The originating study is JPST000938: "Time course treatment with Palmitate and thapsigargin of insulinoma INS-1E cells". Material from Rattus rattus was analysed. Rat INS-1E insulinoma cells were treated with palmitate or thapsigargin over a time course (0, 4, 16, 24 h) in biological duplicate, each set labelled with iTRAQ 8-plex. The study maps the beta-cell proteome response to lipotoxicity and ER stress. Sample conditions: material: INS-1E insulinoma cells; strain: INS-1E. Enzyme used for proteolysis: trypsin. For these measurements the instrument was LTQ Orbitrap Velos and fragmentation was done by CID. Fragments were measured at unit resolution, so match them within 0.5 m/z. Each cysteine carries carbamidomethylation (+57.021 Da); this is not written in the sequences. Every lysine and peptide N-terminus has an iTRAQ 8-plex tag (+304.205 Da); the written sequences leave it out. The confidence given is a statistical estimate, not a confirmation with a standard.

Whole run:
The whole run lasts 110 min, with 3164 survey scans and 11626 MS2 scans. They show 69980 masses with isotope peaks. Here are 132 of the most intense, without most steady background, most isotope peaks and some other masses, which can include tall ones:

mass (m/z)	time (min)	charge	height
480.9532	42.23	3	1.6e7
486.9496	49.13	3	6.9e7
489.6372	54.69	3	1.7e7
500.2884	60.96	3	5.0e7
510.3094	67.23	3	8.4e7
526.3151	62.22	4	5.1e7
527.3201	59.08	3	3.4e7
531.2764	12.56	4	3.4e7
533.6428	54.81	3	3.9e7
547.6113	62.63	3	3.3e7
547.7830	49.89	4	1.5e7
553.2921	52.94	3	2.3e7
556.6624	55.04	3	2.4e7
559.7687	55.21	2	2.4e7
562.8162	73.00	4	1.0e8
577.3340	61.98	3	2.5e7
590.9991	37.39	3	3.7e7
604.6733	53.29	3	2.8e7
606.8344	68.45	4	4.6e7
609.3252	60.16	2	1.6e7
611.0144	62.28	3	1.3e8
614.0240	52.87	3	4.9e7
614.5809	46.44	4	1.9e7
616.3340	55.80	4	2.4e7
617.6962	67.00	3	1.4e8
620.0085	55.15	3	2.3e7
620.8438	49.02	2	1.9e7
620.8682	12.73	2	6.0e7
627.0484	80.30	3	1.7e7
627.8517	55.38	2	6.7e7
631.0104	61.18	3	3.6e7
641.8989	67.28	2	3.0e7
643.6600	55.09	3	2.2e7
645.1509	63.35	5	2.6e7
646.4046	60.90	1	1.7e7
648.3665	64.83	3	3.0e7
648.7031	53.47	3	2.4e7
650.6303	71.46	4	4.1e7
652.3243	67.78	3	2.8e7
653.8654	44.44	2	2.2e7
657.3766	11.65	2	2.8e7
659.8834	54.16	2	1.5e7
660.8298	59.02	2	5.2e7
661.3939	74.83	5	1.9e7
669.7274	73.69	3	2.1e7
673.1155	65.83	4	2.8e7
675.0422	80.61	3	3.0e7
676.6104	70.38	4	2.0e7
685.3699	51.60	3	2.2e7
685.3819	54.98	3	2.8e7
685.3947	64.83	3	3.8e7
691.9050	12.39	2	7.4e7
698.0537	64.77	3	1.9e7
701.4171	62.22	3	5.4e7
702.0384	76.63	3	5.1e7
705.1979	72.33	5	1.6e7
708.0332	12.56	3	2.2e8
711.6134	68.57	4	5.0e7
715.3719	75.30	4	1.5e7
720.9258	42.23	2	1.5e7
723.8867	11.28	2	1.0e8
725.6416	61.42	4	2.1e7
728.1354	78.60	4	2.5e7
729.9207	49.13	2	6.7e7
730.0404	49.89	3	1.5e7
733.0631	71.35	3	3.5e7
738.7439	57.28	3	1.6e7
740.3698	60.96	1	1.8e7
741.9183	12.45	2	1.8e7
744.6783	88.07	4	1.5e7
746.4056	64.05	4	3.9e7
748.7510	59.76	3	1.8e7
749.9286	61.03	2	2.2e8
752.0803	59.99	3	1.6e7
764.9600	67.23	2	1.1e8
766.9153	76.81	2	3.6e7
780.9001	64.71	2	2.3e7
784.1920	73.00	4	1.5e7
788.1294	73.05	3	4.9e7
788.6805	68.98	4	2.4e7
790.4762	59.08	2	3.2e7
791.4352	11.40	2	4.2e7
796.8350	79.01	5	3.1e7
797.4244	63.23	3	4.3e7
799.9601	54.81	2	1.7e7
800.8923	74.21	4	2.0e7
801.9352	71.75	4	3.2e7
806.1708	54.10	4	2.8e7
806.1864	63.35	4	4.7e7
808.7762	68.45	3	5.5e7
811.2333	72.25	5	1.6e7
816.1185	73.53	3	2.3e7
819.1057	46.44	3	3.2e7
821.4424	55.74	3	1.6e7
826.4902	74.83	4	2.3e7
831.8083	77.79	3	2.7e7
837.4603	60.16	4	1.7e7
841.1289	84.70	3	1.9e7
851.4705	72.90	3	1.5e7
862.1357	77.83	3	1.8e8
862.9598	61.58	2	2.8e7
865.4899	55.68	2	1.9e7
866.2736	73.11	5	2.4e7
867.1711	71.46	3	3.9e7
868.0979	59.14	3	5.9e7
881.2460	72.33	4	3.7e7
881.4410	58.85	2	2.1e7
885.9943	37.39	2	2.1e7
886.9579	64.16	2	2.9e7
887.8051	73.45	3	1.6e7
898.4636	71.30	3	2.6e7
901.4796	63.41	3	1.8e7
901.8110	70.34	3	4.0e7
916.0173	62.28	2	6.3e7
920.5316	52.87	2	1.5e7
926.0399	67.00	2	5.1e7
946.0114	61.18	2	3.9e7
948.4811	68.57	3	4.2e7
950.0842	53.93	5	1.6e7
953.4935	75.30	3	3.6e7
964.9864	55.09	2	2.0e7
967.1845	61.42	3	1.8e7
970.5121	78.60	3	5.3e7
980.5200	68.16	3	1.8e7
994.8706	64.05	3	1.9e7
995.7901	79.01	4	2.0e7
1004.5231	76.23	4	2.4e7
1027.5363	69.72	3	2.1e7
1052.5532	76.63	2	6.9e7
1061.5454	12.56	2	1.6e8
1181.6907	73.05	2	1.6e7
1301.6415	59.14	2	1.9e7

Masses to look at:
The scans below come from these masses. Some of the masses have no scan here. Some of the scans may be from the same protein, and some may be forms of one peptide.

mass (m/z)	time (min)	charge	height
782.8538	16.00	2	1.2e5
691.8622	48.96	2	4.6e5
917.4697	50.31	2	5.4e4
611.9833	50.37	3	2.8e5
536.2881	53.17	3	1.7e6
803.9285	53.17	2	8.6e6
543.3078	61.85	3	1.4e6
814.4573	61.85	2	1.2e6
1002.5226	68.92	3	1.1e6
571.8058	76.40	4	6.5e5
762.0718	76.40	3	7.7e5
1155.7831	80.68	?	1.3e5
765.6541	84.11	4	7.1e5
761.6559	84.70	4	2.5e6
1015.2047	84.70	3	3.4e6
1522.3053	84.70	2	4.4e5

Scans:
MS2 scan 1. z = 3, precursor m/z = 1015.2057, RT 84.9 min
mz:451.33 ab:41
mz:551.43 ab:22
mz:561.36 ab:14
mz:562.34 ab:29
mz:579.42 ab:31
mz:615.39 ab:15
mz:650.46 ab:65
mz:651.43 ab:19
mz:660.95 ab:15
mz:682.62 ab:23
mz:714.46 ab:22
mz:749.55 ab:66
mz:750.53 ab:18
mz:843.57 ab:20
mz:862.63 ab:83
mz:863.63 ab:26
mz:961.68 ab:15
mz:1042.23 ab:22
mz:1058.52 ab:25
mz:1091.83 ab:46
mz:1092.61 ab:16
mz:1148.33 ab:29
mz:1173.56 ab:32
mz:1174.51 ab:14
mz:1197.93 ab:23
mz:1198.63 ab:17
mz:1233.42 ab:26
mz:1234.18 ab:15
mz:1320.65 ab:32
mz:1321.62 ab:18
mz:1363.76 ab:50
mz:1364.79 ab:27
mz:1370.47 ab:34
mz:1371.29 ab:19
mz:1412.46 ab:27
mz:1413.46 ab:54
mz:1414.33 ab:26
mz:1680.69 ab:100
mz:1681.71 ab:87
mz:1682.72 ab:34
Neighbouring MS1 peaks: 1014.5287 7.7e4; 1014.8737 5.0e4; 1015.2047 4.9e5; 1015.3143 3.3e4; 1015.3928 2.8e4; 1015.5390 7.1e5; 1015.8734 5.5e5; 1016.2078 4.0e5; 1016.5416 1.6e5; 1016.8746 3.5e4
Leading candidate: FVYEGSADFSCLPTFGVIVAQK
Confidence: confident
Annotated peaks:
451.33 → y1
551.43 → b2
561.36 → y2-H2O
562.34 → y2-NH3
579.42 → y2
650.46 → y3
651.43 → y3 isotope
660.95 → b9++
682.62 → y10++
714.46 → b3
749.55 → y4
750.53 → y4 isotope
843.57 → b4
862.63 → y5 or y13++
961.68 → y6
1042.23 → b16++
1058.52 → b7
1091.83 → b17++
1148.33 → b18++
1173.56 → b8
1174.51 → b8 isotope
1197.93 → b19++
1233.42 → b20++
1320.65 → b9
1321.62 → b9 isotope
1363.76 → y10
1364.79 → y10 isotope
1680.69 → b12
1681.71 → b12 isotope

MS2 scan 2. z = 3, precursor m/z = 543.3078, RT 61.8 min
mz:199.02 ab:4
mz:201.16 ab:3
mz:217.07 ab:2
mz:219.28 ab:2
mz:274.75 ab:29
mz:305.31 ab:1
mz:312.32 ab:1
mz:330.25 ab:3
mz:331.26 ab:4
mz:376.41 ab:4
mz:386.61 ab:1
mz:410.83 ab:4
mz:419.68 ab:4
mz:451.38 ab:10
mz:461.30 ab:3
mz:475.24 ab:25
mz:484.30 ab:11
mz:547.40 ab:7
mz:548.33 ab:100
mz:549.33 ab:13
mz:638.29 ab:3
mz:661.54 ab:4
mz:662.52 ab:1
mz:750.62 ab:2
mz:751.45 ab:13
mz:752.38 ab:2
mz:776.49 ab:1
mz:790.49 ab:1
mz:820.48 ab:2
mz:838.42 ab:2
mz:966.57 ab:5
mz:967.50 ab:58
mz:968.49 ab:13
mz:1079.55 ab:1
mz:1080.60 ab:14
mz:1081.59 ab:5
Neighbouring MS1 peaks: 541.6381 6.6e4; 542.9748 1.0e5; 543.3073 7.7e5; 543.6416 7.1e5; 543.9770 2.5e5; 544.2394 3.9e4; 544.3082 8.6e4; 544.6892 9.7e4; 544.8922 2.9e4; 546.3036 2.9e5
Leading candidate: W(+31.99)DLSELPK
Confidence: probable
Annotated peaks:
274.75 → y2++
331.26 → y3++
410.83 → b4-H2O++
419.68 → b4++
451.38 → y1
475.24 → b5-H2O++
484.30 → b5++
548.33 → y2
549.33 → y2 isotope
638.29 → b2
661.54 → y3
662.52 → y3 isotope
751.45 → b3
752.38 → b3 isotope
790.49 → y4
820.48 → b4-H2O
838.42 → b4
967.50 → b5
968.49 → b5 isotope
1080.60 → b6
1081.59 → b6 isotope

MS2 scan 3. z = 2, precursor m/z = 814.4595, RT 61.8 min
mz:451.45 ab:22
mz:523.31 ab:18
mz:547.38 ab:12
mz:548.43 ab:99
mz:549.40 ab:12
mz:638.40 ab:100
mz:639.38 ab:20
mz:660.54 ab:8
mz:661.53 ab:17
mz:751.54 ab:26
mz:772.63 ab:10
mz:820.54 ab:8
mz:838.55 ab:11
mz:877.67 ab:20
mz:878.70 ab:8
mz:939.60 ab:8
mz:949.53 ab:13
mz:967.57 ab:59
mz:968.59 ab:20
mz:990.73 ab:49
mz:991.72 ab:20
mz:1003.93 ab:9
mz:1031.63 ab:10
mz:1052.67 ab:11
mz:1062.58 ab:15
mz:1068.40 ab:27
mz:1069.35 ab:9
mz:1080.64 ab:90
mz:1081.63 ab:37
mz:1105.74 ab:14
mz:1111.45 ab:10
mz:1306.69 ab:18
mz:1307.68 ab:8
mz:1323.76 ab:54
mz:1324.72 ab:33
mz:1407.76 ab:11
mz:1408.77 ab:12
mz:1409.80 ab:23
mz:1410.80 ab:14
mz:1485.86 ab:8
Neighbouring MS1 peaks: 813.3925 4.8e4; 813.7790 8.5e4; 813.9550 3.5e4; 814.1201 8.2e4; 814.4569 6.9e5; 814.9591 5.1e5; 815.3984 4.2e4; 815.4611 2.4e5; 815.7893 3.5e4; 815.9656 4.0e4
Same neutral mass as scan 2, in a different charge state and at about the same time. Recurring here: that scan's b2, b3, b4, b5, b6, y1, y2 and y3.
Leading candidate: W(+31.99)DLSELPK
Confidence: probable
Annotated peaks:
451.45 → y1
523.31 → b1
548.43 → y2
549.40 → y2 isotope
638.40 → b2
639.38 → b2 isotope
661.53 → y3
751.54 → b3
772.63 → y4-H2O
820.54 → b4-H2O
838.55 → b4
877.67 → y5
878.70 → y5 isotope
939.60 → a5
949.53 → b5-H2O
967.57 → b5
968.59 → b5 isotope
990.73 → y6
991.72 → y6 isotope
1052.67 → a6
1062.58 → b6-H2O
1080.64 → b6
1081.63 → b6 isotope
1105.74 → y7

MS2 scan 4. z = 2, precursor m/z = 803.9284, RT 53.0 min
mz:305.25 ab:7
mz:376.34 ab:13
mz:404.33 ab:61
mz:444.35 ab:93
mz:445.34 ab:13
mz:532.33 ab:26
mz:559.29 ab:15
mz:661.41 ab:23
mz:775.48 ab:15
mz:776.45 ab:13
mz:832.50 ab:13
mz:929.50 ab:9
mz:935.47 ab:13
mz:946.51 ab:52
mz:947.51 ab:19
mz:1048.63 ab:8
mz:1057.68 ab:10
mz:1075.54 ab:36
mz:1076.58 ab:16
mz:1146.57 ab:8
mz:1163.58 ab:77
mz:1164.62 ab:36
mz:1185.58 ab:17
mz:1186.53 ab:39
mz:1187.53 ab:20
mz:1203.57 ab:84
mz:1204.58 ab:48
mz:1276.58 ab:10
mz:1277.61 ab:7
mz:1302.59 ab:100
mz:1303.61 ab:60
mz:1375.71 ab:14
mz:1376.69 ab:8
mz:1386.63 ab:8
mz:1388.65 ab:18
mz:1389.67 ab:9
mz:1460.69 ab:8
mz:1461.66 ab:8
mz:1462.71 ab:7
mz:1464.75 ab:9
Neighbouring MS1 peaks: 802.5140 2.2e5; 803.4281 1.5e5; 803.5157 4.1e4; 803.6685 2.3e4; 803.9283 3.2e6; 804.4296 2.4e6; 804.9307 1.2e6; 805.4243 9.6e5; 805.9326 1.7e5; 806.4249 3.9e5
Leading candidate: VQENCIDLVGR
Confidence: confident
Annotated peaks:
376.34 → a1
404.33 → b1
444.35 → y4
445.34 → y4 isotope
532.33 → b2
559.29 → y5
661.41 → b3
775.48 → b4
832.50 → y7
929.50 → y8-NH3
935.47 → b5
946.51 → y8
947.51 → y8 isotope
1048.63 → b6
1075.54 → y9
1076.58 → y9 isotope
1146.57 → b7-NH3
1163.58 → b7
1164.62 → b7 isotope
1185.58 → y10-H2O
1186.53 → y10-NH3
1187.53 → y10-NH3 isotope
1203.57 → y10
1204.58 → y10 isotope
1276.58 → b8
1277.61 → b8 isotope
1375.71 → b9
1376.69 → b9 isotope

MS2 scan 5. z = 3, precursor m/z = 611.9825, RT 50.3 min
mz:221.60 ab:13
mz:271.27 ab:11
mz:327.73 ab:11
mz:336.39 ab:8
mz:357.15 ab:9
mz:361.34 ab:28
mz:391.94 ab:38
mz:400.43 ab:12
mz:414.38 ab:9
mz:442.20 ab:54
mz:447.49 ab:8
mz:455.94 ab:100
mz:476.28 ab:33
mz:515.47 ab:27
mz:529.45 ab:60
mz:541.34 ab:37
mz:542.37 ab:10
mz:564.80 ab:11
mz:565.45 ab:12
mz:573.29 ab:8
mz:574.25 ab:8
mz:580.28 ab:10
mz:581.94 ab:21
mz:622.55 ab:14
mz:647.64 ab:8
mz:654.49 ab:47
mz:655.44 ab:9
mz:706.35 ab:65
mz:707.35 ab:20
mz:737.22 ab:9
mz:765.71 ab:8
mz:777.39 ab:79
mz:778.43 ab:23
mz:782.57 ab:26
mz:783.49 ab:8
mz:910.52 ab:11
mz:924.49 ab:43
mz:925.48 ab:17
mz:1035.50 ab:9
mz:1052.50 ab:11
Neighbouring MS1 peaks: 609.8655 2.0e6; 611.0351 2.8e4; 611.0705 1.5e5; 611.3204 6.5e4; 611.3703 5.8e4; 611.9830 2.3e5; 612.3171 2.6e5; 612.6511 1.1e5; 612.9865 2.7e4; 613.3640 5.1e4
Leading candidate: HVLQQFADN(+0.98)DVSR
Confidence: confident
Annotated peaks:
221.60 → b1++
271.27 → b2++
327.73 → b3++
361.34 → y3
391.94 → b4++
414.38 → a1
442.20 → b1
455.94 → b5++
476.28 → y4
529.45 → b6++
541.34 → b2
542.37 → b2 isotope
564.80 → b7++
573.29 → y5-H2O
574.25 → y5-NH3
581.94 → y10-H2O++
622.55 → b8++
647.64 → y11++
654.49 → b3
655.44 → b3 isotope
706.35 → y6
707.35 → y6 isotope
777.39 → y7
778.43 → y7 isotope
782.57 → b4
783.49 → b4 isotope
910.52 → b5
924.49 → y8
925.48 → y8 isotope
1035.50 → y9-NH3
1052.50 → y9

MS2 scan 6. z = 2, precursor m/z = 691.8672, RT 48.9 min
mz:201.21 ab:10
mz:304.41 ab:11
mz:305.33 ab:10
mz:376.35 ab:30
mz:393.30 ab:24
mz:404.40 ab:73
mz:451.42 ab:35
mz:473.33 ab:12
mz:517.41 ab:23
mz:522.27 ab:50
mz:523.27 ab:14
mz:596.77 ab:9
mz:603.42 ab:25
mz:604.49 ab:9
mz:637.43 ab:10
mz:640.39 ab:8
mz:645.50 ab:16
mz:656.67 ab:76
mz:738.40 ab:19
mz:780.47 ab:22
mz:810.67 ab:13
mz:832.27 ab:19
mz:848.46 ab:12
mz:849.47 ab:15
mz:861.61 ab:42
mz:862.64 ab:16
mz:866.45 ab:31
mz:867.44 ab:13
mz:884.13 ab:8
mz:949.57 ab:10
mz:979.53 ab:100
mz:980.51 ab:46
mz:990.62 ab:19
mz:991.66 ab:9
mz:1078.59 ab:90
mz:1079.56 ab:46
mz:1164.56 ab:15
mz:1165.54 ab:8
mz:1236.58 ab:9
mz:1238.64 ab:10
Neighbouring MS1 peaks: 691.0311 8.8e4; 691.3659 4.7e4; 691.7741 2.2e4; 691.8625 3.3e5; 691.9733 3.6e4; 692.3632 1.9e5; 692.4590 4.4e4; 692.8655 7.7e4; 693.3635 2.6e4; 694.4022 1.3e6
Leading candidate: VIQTDEW(+31.99)R
Confidence: probable
Annotated peaks:
376.35 → a1
393.30 → y2
404.40 → b1
517.41 → b2
522.27 → y3
523.27 → y3 isotope
637.43 → y4
645.50 → b3
738.40 → y5
848.46 → y6-H2O
849.47 → y6-NH3
861.61 → b5
862.64 → b5 isotope
866.45 → y6
867.44 → y6 isotope
979.53 → y7
980.51 → y7 isotope
990.62 → b6
991.66 → b6 isotope

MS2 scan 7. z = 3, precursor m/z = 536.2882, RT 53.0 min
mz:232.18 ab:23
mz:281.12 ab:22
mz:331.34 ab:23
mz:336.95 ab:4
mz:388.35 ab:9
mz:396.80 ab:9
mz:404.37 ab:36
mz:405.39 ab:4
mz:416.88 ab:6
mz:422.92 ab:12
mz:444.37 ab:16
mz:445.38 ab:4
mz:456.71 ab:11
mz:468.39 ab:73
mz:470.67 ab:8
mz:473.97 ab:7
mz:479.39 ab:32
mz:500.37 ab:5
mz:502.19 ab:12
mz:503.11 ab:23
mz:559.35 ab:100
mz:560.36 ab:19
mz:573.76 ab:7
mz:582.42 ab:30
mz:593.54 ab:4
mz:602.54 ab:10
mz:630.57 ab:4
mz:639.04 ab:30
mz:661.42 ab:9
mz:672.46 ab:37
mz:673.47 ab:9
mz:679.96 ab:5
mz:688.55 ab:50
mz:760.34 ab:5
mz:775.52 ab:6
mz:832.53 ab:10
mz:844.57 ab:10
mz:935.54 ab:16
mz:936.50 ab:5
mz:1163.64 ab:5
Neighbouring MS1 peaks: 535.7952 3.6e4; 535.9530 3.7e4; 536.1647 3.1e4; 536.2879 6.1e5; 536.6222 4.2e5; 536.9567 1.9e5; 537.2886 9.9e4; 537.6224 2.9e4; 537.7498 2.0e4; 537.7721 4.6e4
Same neutral mass as scan 4, at another charge and at about the same time. The peaks in common include that scan's b1, b3, b4, b5, b7, y4, y5 and y7.
Leading candidate: VQENCIDLVGR
Confidence: confident
Annotated peaks:
232.18 → y2
331.34 → y3
336.95 → y6++
388.35 → b4++
404.37 → b1
405.39 → b1 isotope
416.88 → y7++
444.37 → y4
445.38 → y4 isotope
468.39 → b5++
473.97 → y8++
559.35 → y5
560.36 → y5 isotope
582.42 → b7++
593.54 → y10-H2O++
602.54 → y10++
639.04 → b8++
661.42 → b3
672.46 → y6
673.47 → y6 isotope
688.55 → b9++
775.52 → b4
832.53 → y7
935.54 → b5
936.50 → b5 isotope
1163.64 → b7

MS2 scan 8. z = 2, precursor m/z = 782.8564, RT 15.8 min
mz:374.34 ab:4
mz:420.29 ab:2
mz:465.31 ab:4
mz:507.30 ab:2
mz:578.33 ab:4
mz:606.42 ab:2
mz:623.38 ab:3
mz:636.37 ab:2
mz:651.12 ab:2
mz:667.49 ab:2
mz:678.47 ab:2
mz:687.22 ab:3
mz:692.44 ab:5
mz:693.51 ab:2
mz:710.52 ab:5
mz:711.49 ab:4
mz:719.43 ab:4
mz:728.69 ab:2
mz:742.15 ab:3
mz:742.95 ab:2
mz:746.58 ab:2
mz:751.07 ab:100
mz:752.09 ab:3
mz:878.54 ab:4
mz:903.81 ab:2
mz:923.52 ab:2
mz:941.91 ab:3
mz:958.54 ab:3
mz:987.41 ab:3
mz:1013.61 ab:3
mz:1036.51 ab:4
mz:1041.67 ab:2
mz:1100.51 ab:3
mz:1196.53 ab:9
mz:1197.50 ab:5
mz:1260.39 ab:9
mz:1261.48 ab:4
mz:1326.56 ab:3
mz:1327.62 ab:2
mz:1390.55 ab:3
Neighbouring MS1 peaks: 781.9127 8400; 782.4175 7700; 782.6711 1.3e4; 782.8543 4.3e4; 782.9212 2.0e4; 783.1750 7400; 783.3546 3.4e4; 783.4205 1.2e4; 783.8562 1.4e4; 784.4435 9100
Leading candidate: CINGEYM(+15.99)SDR
Confidence: probable
Annotated peaks:
465.31 → b1
507.30 → y4-NH3
578.33 → b2
687.22 → y5
692.44 → b3
693.51 → b3 isotope
878.54 → b5
987.41 → y8
1013.61 → a6
1041.67 → b6
1100.51 → y9
1390.55 → b9

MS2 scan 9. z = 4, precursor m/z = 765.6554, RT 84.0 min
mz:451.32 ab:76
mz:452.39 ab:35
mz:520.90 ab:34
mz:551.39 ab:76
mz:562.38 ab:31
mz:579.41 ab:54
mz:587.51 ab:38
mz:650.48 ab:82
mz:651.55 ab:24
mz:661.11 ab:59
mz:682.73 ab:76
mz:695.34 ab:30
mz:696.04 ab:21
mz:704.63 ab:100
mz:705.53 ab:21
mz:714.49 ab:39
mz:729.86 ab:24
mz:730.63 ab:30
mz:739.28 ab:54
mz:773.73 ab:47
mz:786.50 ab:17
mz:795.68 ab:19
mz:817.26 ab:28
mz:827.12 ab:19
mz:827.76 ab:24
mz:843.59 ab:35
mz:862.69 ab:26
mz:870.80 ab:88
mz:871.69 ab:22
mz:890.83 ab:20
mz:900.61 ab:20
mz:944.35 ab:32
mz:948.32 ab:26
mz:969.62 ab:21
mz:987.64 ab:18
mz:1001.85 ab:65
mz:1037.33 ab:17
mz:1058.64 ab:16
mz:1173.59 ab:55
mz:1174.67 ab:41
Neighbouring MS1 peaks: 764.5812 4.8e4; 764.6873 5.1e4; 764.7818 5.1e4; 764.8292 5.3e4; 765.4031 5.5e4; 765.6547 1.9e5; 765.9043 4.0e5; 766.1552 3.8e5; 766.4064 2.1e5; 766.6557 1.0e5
Against scan 1, the neutral mass is about 16.00 Da heavier. Shared peaks include that scan's b2, b3, b4, b7, y1, y2 and y3.
Leading candidate: FVYEGSADFSCLP(+15.99)TFGVIVAQK
Confidence: likely
Annotated peaks:
451.32 → y1
551.39 → b2
579.41 → y2
650.48 → y3
651.55 → y3 isotope
714.49 → b3
827.12 → y12++
843.59 → b4
862.69 → y5
870.80 → y13++
900.61 → b5
944.35 → y14++
948.32 → b14++
969.62 → b6-H2O
987.64 → b6
1001.85 → y15++
1037.33 → y16++
1058.64 → b7
1173.59 → b8 or y19++

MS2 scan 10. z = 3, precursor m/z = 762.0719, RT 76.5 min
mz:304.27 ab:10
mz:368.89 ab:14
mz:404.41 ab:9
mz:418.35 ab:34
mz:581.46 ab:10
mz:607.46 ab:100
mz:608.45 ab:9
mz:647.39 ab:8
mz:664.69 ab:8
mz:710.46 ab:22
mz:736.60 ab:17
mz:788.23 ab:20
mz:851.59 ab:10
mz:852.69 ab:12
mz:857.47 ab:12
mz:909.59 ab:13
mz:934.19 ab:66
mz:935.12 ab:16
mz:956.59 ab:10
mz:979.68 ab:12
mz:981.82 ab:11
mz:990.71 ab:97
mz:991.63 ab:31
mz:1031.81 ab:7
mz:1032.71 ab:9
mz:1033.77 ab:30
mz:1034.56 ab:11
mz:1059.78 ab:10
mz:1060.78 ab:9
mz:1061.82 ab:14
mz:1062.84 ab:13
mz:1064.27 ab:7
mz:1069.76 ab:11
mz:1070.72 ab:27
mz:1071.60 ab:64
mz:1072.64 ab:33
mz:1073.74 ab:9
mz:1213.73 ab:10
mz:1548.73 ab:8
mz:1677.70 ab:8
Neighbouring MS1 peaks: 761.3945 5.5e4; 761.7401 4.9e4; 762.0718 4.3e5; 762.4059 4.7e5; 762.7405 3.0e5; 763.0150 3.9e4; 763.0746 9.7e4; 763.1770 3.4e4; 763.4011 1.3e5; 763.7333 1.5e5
Leading candidate: LYEFVDSFQDEKR
Confidence: confident
Annotated peaks:
304.27 → y2++
368.89 → y3++
418.35 → b1
581.46 → b2
607.46 → y2
608.45 → y2 isotope
664.69 → y8++
710.46 → b3
736.60 → y3
788.23 → y10++
851.59 → y4
852.69 → y11++
857.47 → b4
934.19 → y12++
956.59 → b5
979.68 → y5
1071.60 → b6
1072.64 → b6 isotope
1213.73 → y7
1548.73 → b10
1677.70 → b11

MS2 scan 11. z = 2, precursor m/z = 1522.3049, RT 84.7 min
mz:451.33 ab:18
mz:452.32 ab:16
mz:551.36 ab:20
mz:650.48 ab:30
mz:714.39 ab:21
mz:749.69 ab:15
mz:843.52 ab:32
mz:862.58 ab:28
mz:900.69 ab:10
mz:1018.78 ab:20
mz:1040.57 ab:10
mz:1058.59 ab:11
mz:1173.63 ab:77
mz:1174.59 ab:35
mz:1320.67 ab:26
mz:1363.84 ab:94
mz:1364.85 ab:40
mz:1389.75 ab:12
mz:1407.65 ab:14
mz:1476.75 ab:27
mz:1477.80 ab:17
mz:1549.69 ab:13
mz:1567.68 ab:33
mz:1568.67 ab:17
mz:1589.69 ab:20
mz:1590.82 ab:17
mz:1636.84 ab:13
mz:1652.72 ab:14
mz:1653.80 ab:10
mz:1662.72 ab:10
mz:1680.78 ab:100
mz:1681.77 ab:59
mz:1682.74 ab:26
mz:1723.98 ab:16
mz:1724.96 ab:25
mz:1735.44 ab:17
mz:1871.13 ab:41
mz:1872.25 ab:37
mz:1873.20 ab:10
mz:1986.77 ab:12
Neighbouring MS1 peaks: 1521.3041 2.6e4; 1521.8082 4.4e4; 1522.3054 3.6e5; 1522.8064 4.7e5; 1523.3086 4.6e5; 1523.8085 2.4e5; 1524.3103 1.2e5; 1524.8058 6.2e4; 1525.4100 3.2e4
Same neutral mass as scan 1, at another charge and at about the same time. The peaks in common include that scan's b4, b7, b8, b9, b12, y1, y3 and y10.
Leading candidate: FVYEGSADFSCLPTFGVIVAQK
Confidence: confident
Annotated peaks:
451.33 → y1
452.32 → b1
551.36 → b2
650.48 → y3
714.39 → b3
843.52 → b4
862.58 → y5
900.69 → b5
1018.78 → y7
1040.57 → b7-H2O
1058.59 → b7
1173.63 → b8
1174.59 → b8 isotope
1320.67 → b9
1363.84 → y10
1364.85 → y10 isotope
1389.75 → b10-H2O
1407.65 → b10
1476.75 → y11
1477.80 → y11 isotope
1549.69 → b11-H2O
1567.68 → b11
1568.67 → b11 isotope
1636.84 → y12
1662.72 → b12-H2O
1680.78 → b12
1681.77 → b12 isotope
1723.98 → y13
1871.13 → y14
1872.25 → y14 isotope

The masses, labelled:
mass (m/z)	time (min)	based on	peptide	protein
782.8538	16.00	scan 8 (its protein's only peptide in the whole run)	CINGEYM(+15.99)SDR	Adarb1 (rests on one peptide)
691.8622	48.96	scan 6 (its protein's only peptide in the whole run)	VIQTDEW(+31.99)R	Mtr (rests on one peptide)
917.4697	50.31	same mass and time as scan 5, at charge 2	HVLQQFADN(+0.98)DVSR	Hsd17b4
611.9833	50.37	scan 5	HVLQQFADN(+0.98)DVSR	Hsd17b4
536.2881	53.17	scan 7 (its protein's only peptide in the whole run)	VQENCIDLVGR	Sf3b1 (rests on one peptide)
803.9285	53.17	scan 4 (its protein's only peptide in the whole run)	VQENCIDLVGR	Sf3b1 (rests on one peptide)
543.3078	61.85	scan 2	W(+31.99)DLSELPK	Ddx17
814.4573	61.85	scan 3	W(+31.99)DLSELPK	Ddx17
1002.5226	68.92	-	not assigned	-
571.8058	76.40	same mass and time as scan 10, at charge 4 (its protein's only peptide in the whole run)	LYEFVDSFQDEKR	Dnajc22 (rests on one peptide)
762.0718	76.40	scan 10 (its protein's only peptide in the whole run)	LYEFVDSFQDEKR	Dnajc22 (rests on one peptide)
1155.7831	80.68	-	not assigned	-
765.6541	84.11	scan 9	FVYEGSADFSCLP(+15.99)TFGVIVAQK (uncertain)	Hsd17b4, if the peptide is right
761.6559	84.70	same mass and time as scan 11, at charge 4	FVYEGSADFSCLPTFGVIVAQK	Hsd17b4
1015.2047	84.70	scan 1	FVYEGSADFSCLPTFGVIVAQK	Hsd17b4
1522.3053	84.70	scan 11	FVYEGSADFSCLPTFGVIVAQK	Hsd17b4

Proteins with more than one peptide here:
- Scans 1, 5 and 11: 2 peptides of Peroxisomal multifunctional enzyme type 2 (Hsd17b4, P97852, Rattus norvegicus). These scans cover residues 362-383 and 542-554 of its 735 residues. Scan 9 may belong here too.